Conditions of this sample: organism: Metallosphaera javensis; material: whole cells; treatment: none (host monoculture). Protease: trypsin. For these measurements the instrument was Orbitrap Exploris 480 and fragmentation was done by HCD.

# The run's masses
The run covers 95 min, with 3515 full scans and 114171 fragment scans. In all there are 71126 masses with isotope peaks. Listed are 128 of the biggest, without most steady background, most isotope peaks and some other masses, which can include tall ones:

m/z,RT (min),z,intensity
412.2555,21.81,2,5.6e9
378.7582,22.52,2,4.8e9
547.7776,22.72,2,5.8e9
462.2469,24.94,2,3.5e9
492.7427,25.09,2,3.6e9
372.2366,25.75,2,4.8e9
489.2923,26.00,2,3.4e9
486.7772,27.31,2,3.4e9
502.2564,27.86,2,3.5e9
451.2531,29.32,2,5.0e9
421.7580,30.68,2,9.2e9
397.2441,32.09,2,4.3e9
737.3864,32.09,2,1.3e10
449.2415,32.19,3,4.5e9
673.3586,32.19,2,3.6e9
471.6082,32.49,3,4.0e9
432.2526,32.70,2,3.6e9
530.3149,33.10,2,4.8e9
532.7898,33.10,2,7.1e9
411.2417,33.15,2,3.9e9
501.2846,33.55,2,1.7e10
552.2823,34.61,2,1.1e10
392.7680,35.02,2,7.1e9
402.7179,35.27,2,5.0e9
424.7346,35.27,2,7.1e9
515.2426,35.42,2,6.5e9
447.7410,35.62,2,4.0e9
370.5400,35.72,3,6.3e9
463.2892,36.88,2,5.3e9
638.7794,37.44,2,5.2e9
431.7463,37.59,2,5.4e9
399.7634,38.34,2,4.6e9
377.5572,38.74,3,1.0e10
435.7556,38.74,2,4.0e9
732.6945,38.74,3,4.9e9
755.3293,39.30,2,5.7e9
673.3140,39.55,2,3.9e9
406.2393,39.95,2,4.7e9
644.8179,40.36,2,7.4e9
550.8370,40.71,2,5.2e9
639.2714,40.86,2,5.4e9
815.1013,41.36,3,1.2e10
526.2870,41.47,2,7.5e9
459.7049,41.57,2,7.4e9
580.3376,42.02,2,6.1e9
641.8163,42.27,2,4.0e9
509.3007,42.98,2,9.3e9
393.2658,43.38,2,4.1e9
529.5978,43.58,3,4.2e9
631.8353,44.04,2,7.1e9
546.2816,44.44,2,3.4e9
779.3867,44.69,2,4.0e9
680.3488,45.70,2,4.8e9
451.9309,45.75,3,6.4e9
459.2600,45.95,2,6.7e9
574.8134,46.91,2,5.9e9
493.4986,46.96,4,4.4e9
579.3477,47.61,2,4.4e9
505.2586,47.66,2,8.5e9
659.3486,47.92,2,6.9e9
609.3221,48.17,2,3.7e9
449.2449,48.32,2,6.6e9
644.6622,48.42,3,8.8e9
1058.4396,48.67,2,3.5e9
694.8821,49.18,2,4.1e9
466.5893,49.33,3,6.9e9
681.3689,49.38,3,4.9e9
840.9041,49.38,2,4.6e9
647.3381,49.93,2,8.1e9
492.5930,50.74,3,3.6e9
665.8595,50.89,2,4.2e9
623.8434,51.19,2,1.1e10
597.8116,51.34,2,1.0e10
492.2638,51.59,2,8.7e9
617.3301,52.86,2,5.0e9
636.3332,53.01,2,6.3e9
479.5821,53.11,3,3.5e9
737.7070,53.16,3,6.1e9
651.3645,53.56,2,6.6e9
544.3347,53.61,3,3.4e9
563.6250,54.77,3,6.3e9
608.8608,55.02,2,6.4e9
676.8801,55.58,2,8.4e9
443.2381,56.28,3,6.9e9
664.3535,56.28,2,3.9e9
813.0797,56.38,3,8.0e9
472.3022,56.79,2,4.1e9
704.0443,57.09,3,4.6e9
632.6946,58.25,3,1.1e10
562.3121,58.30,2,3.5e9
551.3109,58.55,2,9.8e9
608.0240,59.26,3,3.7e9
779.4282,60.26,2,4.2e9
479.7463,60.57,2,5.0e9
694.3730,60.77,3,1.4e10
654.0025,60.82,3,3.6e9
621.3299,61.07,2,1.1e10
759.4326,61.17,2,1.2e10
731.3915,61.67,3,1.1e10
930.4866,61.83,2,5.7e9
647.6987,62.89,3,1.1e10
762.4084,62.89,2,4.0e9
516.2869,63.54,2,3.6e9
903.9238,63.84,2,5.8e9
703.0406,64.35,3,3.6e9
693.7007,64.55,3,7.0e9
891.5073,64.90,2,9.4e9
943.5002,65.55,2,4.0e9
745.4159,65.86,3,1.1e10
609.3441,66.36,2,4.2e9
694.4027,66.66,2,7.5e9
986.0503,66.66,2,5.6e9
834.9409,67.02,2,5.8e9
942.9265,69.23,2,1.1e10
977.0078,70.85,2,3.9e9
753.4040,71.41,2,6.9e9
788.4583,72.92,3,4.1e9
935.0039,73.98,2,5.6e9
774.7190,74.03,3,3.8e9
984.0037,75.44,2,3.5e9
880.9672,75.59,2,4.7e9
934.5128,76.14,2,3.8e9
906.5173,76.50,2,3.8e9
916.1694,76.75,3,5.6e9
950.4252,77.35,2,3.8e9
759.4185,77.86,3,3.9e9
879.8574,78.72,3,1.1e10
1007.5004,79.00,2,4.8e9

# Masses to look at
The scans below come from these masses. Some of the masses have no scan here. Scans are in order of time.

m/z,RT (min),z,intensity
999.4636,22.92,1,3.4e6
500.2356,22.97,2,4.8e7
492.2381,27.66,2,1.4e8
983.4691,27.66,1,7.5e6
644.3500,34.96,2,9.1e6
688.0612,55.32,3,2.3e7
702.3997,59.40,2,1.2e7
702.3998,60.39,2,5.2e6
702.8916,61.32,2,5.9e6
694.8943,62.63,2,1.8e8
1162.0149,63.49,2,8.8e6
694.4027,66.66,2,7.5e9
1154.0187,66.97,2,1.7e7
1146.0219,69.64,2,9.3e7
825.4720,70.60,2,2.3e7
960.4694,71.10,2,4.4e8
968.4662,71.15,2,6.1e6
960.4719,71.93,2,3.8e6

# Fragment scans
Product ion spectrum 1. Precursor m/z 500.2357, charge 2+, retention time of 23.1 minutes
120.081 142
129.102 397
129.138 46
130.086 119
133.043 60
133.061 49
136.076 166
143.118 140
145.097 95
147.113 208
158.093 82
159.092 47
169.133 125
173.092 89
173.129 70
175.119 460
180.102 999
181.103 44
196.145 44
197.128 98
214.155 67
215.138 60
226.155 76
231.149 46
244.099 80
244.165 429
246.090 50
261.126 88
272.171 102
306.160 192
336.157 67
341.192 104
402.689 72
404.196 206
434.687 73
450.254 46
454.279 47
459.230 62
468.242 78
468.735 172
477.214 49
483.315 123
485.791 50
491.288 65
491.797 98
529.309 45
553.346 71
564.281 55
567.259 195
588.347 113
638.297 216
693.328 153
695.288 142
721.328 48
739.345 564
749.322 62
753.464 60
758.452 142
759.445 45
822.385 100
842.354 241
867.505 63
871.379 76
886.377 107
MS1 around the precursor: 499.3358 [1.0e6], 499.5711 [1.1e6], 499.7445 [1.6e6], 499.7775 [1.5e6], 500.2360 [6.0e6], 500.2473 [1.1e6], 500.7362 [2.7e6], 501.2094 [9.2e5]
Assigned peaks: 147.113 y1, 244.165 y2, 404.196 y3, 567.259 y4, 638.297 y5, 739.345 y6, 886.377 y7, 261.126 b2, 129.102 y1-H2O, 130.086 y1-NH3, 226.155 y2-H2O, 721.328 y6-H2O, 822.385 y7-CH4SO, 434.687 y7-H2O++, 197.128 b2-CH4SO, 336.157 int(TAY), 133.043 imm. C(cam), 136.076 imm. Y
Rank 1: LM[+15.9949]TAYC[+57.0215]PK (confident)

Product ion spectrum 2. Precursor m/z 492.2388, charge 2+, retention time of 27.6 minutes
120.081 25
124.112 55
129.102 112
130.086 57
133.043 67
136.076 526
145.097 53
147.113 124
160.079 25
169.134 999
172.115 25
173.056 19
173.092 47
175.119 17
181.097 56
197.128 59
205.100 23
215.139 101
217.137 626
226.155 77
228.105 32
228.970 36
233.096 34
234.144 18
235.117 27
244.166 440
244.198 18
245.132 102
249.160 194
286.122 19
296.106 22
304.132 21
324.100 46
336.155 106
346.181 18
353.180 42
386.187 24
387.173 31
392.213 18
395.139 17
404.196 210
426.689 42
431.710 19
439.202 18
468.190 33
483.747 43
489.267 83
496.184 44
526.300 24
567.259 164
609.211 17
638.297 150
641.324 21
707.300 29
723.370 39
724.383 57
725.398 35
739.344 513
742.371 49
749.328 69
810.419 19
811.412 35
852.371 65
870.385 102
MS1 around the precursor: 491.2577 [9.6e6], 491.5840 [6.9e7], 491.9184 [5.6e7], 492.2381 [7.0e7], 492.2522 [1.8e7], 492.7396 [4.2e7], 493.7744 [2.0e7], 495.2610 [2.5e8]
Relative to scan 1, the neutral mass is about 15.99 Da lighter. Recurring here: that scan's y1, y2, y3, y4, y5 and y6. Shifted by that mass: scan 1's b2 to 245.132, y7 to 870.385.
Assigned peaks: 147.113 y1, 244.166 y2, 404.196 y3, 567.259 y4, 638.297 y5, 739.344 y6, 870.385 y7, 245.132 b2, 346.181 b3, 129.102 y1-H2O, 130.086 y1-NH3, 226.155 y2-H2O, 386.187 y3-H2O, 387.173 y3-NH3, 852.371 y7-H2O, 426.689 y7-H2O++, 217.137 a2, 145.097 int(TA-CO), 173.092 int(TA), 205.100 int(MT-CO), 233.096 int(MT), 286.122 int(MTA-H2O), 296.106 int(YC[+57.0215]-CO), 304.132 int(MTA), 324.100 int(YC[+57.0215]), 336.155 int(TAY), 395.139 int(AYC[+57.0215]), 496.184 int(TAYC[+57.0215]), 133.043 imm. C(cam), 136.076 imm. Y
Rank 1: LMTAYC[+57.0215]PK (confident)

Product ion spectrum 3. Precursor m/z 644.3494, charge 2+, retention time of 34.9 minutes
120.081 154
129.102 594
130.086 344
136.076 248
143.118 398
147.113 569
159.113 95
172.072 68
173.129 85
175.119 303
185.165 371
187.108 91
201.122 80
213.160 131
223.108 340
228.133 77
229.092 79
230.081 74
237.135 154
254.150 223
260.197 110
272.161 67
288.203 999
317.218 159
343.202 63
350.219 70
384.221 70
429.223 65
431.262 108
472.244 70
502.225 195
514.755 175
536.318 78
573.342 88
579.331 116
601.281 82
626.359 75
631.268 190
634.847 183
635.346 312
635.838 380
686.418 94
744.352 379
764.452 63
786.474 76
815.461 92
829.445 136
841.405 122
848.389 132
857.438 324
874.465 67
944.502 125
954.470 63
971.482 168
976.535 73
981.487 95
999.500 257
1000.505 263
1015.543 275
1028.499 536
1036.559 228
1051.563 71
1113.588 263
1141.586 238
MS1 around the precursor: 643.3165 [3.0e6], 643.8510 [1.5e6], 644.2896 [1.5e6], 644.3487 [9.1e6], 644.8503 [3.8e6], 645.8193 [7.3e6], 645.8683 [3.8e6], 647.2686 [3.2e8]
Assigned peaks: 147.113 y1, 260.197 y2, 317.218 y3, 431.262 y4, 786.474 y7, 502.225 b4, 631.268 b5, 744.352 b6, 857.438 b7, 429.223 b7++, 971.482 b8, 1028.499 b9, 514.755 b9++, 1141.586 b10, 129.102 y1-H2O, 130.086 y1-NH3, 1113.588 y10-H2O, 829.445 a7, 1000.505 a9, 635.346 precursor-H2O++, 635.838 precursor-NH3++
Rank 1: RTEDELLNGLK (confident)

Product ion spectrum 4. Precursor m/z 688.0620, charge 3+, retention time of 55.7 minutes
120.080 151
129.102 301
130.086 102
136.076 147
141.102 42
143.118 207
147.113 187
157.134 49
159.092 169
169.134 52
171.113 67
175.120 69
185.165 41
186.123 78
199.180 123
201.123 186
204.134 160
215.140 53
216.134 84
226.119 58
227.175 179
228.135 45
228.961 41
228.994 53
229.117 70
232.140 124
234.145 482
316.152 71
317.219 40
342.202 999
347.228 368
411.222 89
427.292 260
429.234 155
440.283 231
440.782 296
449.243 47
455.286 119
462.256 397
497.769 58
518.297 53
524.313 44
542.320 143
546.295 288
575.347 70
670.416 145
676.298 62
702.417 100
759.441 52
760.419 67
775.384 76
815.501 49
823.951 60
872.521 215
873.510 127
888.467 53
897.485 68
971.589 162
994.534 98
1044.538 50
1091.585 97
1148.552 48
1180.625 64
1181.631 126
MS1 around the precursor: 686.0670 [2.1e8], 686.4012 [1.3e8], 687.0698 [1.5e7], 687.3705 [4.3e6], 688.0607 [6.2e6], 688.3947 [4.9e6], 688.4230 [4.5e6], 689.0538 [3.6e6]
Assigned peaks: 147.113 y1, 204.134 y2, 317.219 y3, 760.419 y8, 897.485 y9, 449.243 y9++, 994.534 y10, 497.769 y10++, 1091.585 y11, 546.295 y11++, 518.297 b4, 702.417 b6, 815.501 b7, 872.521 b8, 971.589 b9, 823.951 b16++, 129.102 y1-H2O, 130.086 y1-NH3, 186.123 y2-H2O, 120.080 imm. F
Rank 1: IK[+14.0157]FDLAIGVPPHTGADVIGK (possible); alternatively IKFD[+14.0157]LAIGVPPHTGADVIGK (unlikely)
The fragments leave the site open.

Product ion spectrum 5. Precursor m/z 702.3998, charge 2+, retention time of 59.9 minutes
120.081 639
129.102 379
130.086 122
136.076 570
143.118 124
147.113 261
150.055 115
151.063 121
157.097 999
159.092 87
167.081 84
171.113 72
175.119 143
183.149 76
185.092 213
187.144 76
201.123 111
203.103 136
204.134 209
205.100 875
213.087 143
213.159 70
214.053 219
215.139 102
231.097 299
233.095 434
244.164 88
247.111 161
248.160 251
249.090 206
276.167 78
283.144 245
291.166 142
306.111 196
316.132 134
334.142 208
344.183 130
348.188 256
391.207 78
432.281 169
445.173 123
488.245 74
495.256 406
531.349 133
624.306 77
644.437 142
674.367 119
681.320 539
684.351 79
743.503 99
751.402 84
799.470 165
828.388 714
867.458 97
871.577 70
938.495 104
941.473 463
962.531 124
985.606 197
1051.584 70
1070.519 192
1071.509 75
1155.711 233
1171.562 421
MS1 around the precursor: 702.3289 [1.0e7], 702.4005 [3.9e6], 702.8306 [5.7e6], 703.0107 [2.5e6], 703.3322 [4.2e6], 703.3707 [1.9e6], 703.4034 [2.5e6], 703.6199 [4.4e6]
Assigned peaks: 147.113 y1, 248.160 y2, 432.281 y4, 531.349 y5, 644.437 y6, 743.503 y7, 985.606 y9, 1155.711 y11, 249.090 b2, 306.111 b3, 129.102 y1-H2O, 130.086 y1-NH3, 185.092 b2-CH4SO
Rank 1: TM[+15.9949]GLNQVIVAITK (confident)
Another precursor seems to contribute: TMTELFGEFGSGK, charge 2, m/z 702.33; its peaks: 204.134 y2, 233.095 b2, 291.166 y3, 334.142 b3, 348.188 y4, 495.256 y5, 681.320 y7, 828.388 y8, 941.473 y9, 1070.519 y10, 1171.562 y11

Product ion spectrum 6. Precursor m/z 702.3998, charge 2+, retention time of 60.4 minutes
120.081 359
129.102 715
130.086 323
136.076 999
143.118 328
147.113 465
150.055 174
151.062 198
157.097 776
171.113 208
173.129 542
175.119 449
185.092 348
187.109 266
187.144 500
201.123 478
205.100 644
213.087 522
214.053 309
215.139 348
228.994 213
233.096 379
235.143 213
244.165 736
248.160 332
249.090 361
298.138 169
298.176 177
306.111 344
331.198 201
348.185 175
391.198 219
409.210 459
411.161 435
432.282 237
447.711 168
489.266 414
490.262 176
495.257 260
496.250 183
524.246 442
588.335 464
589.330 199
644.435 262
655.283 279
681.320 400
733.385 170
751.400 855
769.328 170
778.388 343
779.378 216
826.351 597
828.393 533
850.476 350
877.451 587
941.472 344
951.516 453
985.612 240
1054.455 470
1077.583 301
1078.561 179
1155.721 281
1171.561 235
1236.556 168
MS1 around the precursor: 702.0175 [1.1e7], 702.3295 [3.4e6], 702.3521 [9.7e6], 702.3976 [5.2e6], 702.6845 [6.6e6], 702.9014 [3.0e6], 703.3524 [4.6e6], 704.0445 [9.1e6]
Same precursor as scan 5 and at about the same time. The peaks in common include scan 5's b2, b3, y1, y2, y4, y6, y9 and y11.
Assigned peaks: 147.113 y1, 248.160 y2, 432.282 y4, 644.435 y6, 985.612 y9, 1155.721 y11, 249.090 b2, 306.111 b3, 129.102 y1-H2O, 130.086 y1-NH3, 185.092 b2-CH4SO
Rank 1: TM[+15.9949]GLNQVIVAITK (probable)
Another precursor seems to contribute: TMTELFGEFGSGK, charge 2, m/z 702.33; its peaks: 233.096 b2, 348.185 y4, 495.257 y5, 681.320 y7, 828.393 y8, 941.472 y9, 1171.561 y11

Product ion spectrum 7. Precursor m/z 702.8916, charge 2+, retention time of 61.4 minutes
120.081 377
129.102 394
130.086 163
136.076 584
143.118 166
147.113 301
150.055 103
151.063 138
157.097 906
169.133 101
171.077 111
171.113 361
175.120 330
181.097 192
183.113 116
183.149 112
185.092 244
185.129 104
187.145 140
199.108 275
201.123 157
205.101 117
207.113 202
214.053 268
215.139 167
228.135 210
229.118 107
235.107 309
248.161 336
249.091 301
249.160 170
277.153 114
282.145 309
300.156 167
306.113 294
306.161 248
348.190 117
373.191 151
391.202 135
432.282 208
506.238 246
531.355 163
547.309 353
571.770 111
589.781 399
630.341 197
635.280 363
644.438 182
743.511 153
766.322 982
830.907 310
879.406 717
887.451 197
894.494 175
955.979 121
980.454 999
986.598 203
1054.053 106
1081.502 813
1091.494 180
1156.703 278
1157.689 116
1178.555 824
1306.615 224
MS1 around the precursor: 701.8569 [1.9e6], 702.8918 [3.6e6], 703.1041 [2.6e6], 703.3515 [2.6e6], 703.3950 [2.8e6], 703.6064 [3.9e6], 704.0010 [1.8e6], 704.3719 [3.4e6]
Compared with scan 5, this peptide measures about 0.98 Da heavier. The peaks in common include scan 5's b2, b3, y1, y2, y4, y5, y6 and y7. Moved by the same mass: scan 5's y9 to 986.598, y11 to 1156.703.
Assigned peaks: 147.113 y1, 248.161 y2, 432.282 y4, 531.355 y5, 644.438 y6, 743.511 y7, 986.598 y9, 1156.703 y11, 249.091 b2, 306.113 b3, 129.102 y1-H2O, 130.086 y1-NH3, 185.092 b2-CH4SO
Rank 1: TM[+15.9949]GLN[+0.9840]QVIVAITK (possible); alternatively TM[+15.9949]GLNQ[+0.9840]VIVAITK (unlikely)
The fragments leave the site open.

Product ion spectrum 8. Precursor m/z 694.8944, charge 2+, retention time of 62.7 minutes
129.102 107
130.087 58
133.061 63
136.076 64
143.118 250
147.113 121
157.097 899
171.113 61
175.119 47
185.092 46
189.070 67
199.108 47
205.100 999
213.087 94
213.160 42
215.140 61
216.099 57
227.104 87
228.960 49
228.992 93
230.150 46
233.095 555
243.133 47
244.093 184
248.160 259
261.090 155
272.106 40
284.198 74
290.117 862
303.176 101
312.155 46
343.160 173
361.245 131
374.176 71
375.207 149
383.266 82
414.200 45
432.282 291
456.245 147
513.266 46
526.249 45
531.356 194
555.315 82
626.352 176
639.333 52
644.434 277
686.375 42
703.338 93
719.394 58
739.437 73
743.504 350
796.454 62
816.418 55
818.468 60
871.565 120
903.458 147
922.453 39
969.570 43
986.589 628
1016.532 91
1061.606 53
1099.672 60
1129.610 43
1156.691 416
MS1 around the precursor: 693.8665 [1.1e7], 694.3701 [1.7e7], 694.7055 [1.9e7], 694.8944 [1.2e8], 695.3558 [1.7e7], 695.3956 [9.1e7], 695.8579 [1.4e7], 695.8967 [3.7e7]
Relative to scan 5, the neutral mass is about 15.01 Da lighter. The peaks in common include scan 5's y1, y2, y4, y5, y6 and y7.
Assigned peaks: 147.113 y1, 248.160 y2, 361.245 y3, 432.282 y4, 531.356 y5, 644.434 y6, 743.504 y7, 871.565 y8, 986.589 y9, 1099.672 y10, 1156.691 y11, 233.095 b2, 290.117 b3, 129.102 y1-H2O, 130.087 y1-NH3, 230.150 y2-H2O, 969.570 y9-NH3, 272.106 b3-H2O, 205.100 a2, 686.375 precursor-NH3++, 143.118 int(GL-CO), 171.113 int(GL), 189.070 int(MG), 213.160 int(VI), 215.140 int(IT), 216.099 int(N[+0.9840]Q-CO), 244.093 int(N[+0.9840]Q), 284.198 int(IVA), 343.160 int(N[+0.9840]QV), 383.266 int(VIVA), 414.200 int(GLN[+0.9840]Q), 456.245 int(LN[+0.9840]QV)
Rank 1: TMGLN[+0.9840]QVIVAITK (probable); alternatively TMGLNQ[+0.9840]VIVAITK (unlikely)
The fragments leave the site open.

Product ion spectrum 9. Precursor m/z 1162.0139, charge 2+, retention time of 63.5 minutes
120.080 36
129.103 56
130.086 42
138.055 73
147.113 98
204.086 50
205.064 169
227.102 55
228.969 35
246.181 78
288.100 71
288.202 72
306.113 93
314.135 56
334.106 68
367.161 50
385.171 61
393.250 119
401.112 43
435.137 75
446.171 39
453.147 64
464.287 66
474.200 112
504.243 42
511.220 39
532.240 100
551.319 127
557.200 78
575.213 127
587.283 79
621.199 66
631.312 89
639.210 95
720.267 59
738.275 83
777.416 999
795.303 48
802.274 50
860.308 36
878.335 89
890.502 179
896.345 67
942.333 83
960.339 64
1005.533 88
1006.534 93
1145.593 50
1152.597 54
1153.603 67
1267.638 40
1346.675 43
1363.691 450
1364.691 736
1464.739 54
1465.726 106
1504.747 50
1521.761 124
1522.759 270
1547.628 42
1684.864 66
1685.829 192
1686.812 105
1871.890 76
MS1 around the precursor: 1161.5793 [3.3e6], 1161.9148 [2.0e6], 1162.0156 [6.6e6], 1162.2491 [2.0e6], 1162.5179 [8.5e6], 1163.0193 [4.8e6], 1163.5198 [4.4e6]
Assigned peaks: 147.113 y1, 246.181 y2, 393.250 y3, 464.287 y4, 551.319 y5, 777.416 y7, 890.502 y8, 1005.533 y9, 1152.597 y10, 1363.691 y12, 1464.739 y13, 1521.761 y14, 205.064 b2, 306.113 b3, 453.147 b4, 639.210 b6, 802.274 b7, 960.339 b9, 129.103 y1-H2O, 130.086 y1-NH3, 1346.675 y12-NH3, 288.100 b3-H2O, 435.137 b4-H2O, 446.171 b5-CH4SO, 575.213 b6-CH4SO, 621.199 b6-H2O, 738.275 b7-CH4SO, 795.303 b8-CH4SO, 896.345 b9-CH4SO, 942.333 b9-H2O, 227.102 int(PE), 314.135 int(PES), 334.106 int(M[+15.9949]GE), 385.171 int(PESA), 474.200 int(PNFD), 532.240 int(PESAF), 587.283 int(PNFDI), 631.312 int(PESAFV), 120.080 imm. F, 1006.534 y9 isotope, 1153.603 y10 isotope, 1364.691 y12 isotope
Rank 1: M[+15.9949]GTM[+15.9949]GEYGTPNFDIPESAFVK (confident)

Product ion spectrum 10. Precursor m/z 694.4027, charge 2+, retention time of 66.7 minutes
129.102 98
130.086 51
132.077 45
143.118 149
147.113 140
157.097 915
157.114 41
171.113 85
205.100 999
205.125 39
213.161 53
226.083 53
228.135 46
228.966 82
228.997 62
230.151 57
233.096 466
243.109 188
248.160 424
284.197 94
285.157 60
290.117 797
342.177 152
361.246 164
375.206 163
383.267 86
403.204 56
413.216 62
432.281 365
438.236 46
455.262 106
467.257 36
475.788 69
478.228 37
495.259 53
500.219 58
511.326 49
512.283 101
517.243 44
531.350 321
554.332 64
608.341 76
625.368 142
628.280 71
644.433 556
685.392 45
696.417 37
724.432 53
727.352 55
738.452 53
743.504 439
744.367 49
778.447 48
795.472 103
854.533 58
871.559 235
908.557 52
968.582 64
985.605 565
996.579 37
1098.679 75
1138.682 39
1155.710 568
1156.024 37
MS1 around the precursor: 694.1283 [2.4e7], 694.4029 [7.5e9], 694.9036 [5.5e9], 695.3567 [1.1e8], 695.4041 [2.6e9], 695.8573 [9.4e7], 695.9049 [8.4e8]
Relative to scan 8, the neutral mass is about 0.98 Da lighter. Recurring here: scan 8's y1, y2, y3, y4, y5, y6, y7 and y8. Shifted by that mass: that scan's y9 to 985.605, y10 to 1098.679, y11 to 1155.710.
Assigned peaks: 147.113 y1, 248.160 y2, 361.246 y3, 432.281 y4, 531.350 y5, 644.433 y6, 743.504 y7, 871.559 y8, 985.605 y9, 1098.679 y10, 1155.710 y11, 233.096 b2, 290.117 b3, 403.204 b4, 517.243 b5, 744.367 b7, 129.102 y1-H2O, 130.086 y1-NH3, 230.151 y2-H2O, 854.533 y8-NH3, 968.582 y9-NH3, 1138.682 y11-NH3, 500.219 b5-NH3, 628.280 b6-NH3, 727.352 b7-NH3, 205.100 a2, 375.206 a4, 685.392 precursor-H2O++, 143.118 int(GL-CO), 171.113 int(GL), 213.161 int(VI), 228.135 int(LN), 243.109 int(NQ), 284.197 int(IVA), 285.157 int(GLN), 342.177 int(NQV), 383.267 int(VIVA), 413.216 int(GLNQ), 455.262 int(LNQV)
Rank 1: TMGLNQVIVAITK (confident)

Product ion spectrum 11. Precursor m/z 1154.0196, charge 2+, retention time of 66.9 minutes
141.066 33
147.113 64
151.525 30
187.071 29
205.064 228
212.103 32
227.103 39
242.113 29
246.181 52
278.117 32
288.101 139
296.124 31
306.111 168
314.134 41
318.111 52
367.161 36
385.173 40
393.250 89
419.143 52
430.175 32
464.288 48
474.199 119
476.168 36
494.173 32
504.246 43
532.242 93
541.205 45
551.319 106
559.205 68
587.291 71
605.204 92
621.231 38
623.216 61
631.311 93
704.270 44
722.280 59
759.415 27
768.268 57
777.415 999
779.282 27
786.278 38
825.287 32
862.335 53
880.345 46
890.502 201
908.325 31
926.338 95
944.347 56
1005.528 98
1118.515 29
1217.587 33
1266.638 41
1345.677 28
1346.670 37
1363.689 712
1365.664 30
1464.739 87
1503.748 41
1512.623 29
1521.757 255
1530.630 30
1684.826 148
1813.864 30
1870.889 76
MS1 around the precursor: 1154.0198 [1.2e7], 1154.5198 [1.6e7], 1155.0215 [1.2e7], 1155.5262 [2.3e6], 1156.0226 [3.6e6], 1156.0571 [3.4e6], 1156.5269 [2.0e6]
Relative to scan 9, the neutral mass is about 15.99 Da lighter. Shared peaks include that scan's y4, y5, y7, y8, y9, y12, y13 and y14. Moved by the same mass: scan 9's b6 to 623.216, b7 to 786.278, b9 to 944.347.
Assigned peaks: 147.113 y1, 246.181 y2, 393.250 y3, 464.288 y4, 551.319 y5, 777.415 y7, 890.502 y8, 1005.528 y9, 1266.638 y11, 1363.689 y12, 1464.739 y13, 1521.757 y14, 1684.826 y15, 1813.864 y16, 1870.889 y17, 205.064 b2, 306.111 b3, 494.173 b5, 623.216 b6, 786.278 b7, 944.347 b9, 1530.630 b14, 1345.677 y12-H2O, 1346.670 y12-NH3, 1503.748 y14-H2O, 141.066 b2-CH4SO, 242.113 b3-CH4SO, 288.101 b3-H2O, 419.143 b4-H2O, 430.175 b5-CH4SO, 476.168 b5-H2O, 605.204 b6-H2O, 722.280 b7-CH4SO, 768.268 b7-H2O, 825.287 b8-H2O, 880.345 b9-CH4SO, 926.338 b9-H2O, 1512.623 b14-H2O, 278.117 a3, 187.071 int(GE), 212.103 int(PN), 227.103 int(PE), 296.124 int(PES-H2O), 314.134 int(PES), 318.111 int(MGE), 385.173 int(PESA), 474.199 int(PNFD), 532.242 int(PESAF), 631.311 int(PESAFV)
Rank 1: M[+15.9949]GTMGEYGTPNFDIPESAFVK (confident)

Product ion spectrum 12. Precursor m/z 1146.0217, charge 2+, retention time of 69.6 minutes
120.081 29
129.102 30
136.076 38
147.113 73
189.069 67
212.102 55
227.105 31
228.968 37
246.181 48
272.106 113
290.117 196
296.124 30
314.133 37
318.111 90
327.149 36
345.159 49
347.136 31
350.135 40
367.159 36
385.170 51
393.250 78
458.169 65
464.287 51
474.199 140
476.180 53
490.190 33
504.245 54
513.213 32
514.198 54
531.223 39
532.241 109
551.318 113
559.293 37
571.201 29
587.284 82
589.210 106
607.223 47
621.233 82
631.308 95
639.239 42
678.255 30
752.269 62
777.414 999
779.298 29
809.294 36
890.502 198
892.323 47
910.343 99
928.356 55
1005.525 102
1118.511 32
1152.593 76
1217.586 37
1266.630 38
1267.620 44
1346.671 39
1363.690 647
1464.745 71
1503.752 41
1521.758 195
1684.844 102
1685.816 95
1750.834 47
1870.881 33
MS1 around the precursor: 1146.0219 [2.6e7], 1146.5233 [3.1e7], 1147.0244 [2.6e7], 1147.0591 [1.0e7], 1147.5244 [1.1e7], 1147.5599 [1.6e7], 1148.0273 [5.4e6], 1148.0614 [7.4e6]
Relative to scan 11, the neutral mass is about 16.00 Da lighter. Recurring here: scan 11's y7, y8, y9, y11, y12, y13, y14 and y17. Shifted by that mass: that scan's b2 to 189.069, b3 to 290.117, b6 to 607.223, b9 to 928.356.
Assigned peaks: 147.113 y1, 246.181 y2, 393.250 y3, 464.287 y4, 551.318 y5, 777.414 y7, 890.502 y8, 1005.525 y9, 1152.593 y10, 1266.630 y11, 1363.690 y12, 1464.745 y13, 1521.758 y14, 1870.881 y17, 189.069 b2, 290.117 b3, 607.223 b6, 928.356 b9, 129.102 y1-H2O, 1346.671 y12-NH3, 1503.752 y14-H2O, 272.106 b3-H2O, 589.210 b6-H2O, 752.269 b7-H2O, 809.294 b8-H2O, 910.343 b9-H2O, 212.102 int(PN), 296.124 int(PES-H2O), 314.133 int(PES), 318.111 int(MGE), 347.136 int(GTMG), 350.135 int(GEY), 385.170 int(PESA), 474.199 int(PNFD), 532.241 int(PESAF), 587.284 int(PNFDI), 631.308 int(PESAFV), 120.081 imm. F, 136.076 imm. Y
Rank 1: MGTMGEYGTPNFDIPESAFVK (confident)

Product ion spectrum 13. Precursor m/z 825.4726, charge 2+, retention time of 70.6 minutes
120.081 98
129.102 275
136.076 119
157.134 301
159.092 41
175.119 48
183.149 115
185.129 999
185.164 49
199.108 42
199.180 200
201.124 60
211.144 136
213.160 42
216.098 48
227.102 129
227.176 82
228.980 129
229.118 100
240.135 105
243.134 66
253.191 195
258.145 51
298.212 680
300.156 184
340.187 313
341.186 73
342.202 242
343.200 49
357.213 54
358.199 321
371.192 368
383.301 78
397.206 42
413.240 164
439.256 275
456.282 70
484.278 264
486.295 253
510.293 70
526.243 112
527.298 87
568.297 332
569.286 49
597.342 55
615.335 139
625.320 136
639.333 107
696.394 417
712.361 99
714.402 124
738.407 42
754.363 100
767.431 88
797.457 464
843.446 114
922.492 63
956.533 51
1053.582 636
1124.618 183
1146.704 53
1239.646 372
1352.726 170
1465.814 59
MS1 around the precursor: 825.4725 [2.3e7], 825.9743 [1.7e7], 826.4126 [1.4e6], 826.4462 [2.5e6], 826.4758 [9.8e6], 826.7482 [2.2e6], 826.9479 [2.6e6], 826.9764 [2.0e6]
Assigned peaks: 358.199 y3, 486.295 y4, 615.335 y5, 714.402 y6, 843.446 y7, 956.533 y8, 1053.582 y9, 527.298 y9++, 1124.618 y10, 1239.646 y11, 1352.726 y12, 1465.814 y13, 185.129 b2, 298.212 b3, 243.134 y2-H2O, 340.187 y3-H2O, 696.394 y6-H2O, 157.134 a2, 183.149 int(PL-CO), 199.108 int(PE-CO), 199.180 int(LI-CO), 201.124 int(ID-CO), 211.144 int(PL), 227.102 int(PE), 227.176 int(LI), 229.118 int(ID), 240.135 int(EK-H2O), 258.145 int(EK), 300.156 int(IDA), 342.202 int(LID), 357.213 int(VEK), 397.206 int(IDAP), 413.240 int(ALID), 439.256 int(PLEV), 568.297 int(PLEVE)
Rank 1: IALIDAPLEVEKPEL (confident)

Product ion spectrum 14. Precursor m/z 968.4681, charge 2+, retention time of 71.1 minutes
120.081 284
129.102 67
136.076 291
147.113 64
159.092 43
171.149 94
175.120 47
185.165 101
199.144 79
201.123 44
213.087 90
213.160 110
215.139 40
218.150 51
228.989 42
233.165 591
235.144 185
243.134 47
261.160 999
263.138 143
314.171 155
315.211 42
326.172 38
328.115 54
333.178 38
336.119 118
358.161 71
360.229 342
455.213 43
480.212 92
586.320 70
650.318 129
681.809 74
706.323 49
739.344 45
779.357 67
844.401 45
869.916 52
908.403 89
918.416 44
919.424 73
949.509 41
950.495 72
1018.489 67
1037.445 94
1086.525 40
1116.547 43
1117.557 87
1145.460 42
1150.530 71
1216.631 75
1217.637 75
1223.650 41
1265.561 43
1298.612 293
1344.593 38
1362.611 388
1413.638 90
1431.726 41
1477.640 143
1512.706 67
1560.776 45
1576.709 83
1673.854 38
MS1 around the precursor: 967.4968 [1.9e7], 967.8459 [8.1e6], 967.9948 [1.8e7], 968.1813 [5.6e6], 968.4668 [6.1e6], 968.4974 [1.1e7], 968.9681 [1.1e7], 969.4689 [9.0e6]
Assigned peaks: 147.113 y1, 218.150 y2, 333.178 y3, 480.212 y4, 650.318 y6, 779.357 y7, 908.403 y8, 1037.445 y9, 1150.530 y10, 1265.561 y11, 1362.611 y12, 681.809 y12++, 1477.640 y13, 1576.709 y14, 261.160 b2, 360.229 b3, 129.102 y1-H2O, 201.123 y2-NH3, 586.320 y6-CH4SO, 844.401 y8-CH4SO, 1086.525 y10-CH4SO, 1298.612 y12-CH4SO, 1344.593 y12-H2O, 1413.638 y13-CH4SO, 1512.706 y14-CH4SO, 233.165 a2, 171.149 int(VV-CO), 185.165 int(LV-CO), 199.144 int(VV), 213.087 int(DP), 213.160 int(LV), 215.139 int(LE-CO), 243.134 int(LE), 314.171 int(VVD), 326.172 int(PDL), 328.115 int(DPD), 358.161 int(DLE), 455.213 int(PDLE), 120.081 imm. F
Rank 1: FLVVDPDLEEEGIM[+15.9949]DAK (confident)

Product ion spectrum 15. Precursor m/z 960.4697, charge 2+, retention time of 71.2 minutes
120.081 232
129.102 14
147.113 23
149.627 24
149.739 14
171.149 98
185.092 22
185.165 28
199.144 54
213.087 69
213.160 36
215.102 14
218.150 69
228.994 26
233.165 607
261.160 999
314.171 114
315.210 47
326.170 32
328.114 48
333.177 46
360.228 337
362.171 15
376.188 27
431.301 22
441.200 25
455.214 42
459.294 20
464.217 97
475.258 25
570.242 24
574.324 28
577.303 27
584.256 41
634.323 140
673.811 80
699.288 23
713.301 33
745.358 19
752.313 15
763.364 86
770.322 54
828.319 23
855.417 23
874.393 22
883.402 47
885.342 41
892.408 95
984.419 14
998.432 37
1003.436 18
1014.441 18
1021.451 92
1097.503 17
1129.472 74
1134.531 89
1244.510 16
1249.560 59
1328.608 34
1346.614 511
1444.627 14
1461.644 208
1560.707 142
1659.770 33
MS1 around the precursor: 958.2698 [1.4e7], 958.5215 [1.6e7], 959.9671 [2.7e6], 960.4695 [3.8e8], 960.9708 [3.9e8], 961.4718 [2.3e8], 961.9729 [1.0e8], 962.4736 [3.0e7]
Relative to scan 14, the neutral mass is about 16.00 Da lighter. Shared peaks include that scan's b2, b3, y1, y2 and y3. Moved by the same mass: that scan's y4 to 464.217, y6 to 634.323, y7 to 763.364, y8 to 892.408, y9 to 1021.451.
Assigned peaks: 147.113 y1, 218.150 y2, 333.177 y3, 464.217 y4, 577.303 y5, 634.323 y6, 763.364 y7, 892.408 y8, 1021.451 y9, 1134.531 y10, 1249.560 y11, 1346.614 y12, 673.811 y12++, 1461.644 y13, 1560.707 y14, 1659.770 y15, 261.160 b2, 360.228 b3, 459.294 b4, 574.324 b5, 129.102 y1-H2O, 745.358 y7-H2O, 874.393 y8-H2O, 1003.436 y9-H2O, 1328.608 y12-H2O, 1444.627 y13-NH3, 233.165 a2, 431.301 a4, 171.149 int(VV-CO), 185.092 int(DP-CO), 185.165 int(LV-CO), 199.144 int(VV), 213.087 int(DP), 213.160 int(LV), 215.102 int(VD), 314.171 int(VVD), 326.170 int(PDL), 328.114 int(DPD), 441.200 int(DPDL), 455.214 int(PDLE), 584.256 int(PDLEE), 713.301 int(PDLEEE), 120.081 imm. F
Rank 1: FLVVDPDLEEEGIMDAK (confident)

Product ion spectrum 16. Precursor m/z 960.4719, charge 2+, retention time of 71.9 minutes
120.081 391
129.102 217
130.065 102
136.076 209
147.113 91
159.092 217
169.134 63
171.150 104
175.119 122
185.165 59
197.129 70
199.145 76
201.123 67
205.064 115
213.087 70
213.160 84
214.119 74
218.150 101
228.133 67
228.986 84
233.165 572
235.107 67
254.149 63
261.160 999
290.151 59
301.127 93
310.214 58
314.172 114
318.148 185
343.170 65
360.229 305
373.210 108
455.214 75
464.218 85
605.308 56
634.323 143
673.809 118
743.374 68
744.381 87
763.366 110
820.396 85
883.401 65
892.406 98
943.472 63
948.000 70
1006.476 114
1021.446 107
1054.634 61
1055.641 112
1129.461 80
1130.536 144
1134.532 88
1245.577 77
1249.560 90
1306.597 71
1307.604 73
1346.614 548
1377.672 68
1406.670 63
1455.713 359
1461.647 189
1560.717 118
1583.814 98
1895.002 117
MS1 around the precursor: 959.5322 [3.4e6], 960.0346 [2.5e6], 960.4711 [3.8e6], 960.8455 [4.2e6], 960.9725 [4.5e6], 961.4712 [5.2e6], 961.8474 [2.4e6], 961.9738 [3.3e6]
The same precursor as scan 15. Shared peaks include that scan's y8, y9, y10, y11, y12, y12++, y13 and y14.
Assigned peaks: 147.113 y1, 218.150 y2, 464.218 y4, 634.323 y6, 763.366 y7, 892.406 y8, 1021.446 y9, 1134.532 y10, 1249.560 y11, 1346.614 y12, 673.809 y12++, 1461.647 y13, 1560.717 y14, 261.160 b2, 360.229 b3, 129.102 y1-H2O, 201.123 y2-NH3, 233.165 a2, 171.150 int(VV-CO), 185.165 int(LV-CO), 199.145 int(VV), 213.087 int(DP), 213.160 int(LV), 314.172 int(VVD), 455.214 int(PDLE), 120.081 imm. F
Rank 1: FLVVDPDLEEEGIMDAK (confident)

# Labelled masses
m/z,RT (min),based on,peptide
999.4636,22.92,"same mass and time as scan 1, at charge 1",LM[+15.9949]TAYC[+57.0215]PK
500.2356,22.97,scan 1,LM[+15.9949]TAYC[+57.0215]PK
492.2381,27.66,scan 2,LMTAYC[+57.0215]PK
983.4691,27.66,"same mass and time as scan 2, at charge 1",LMTAYC[+57.0215]PK
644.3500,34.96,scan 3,RTEDELLNGLK
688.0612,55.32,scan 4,IK[+14.0157]FDLAIGVPPHTGADVIGK (site uncertain)
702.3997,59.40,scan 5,TM[+15.9949]GLNQVIVAITK
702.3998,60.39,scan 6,TM[+15.9949]GLNQVIVAITK
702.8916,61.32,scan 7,TM[+15.9949]GLN[+0.9840]QVIVAITK (site uncertain)
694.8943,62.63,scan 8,TMGLN[+0.9840]QVIVAITK (site uncertain)
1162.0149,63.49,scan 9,M[+15.9949]GTM[+15.9949]GEYGTPNFDIPESAFVK
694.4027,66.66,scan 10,TMGLNQVIVAITK
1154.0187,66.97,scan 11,M[+15.9949]GTMGEYGTPNFDIPESAFVK
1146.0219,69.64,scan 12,MGTMGEYGTPNFDIPESAFVK
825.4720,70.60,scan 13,IALIDAPLEVEKPEL
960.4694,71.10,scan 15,FLVVDPDLEEEGIMDAK
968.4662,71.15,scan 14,FLVVDPDLEEEGIM[+15.9949]DAK
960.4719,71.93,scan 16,FLVVDPDLEEEGIMDAK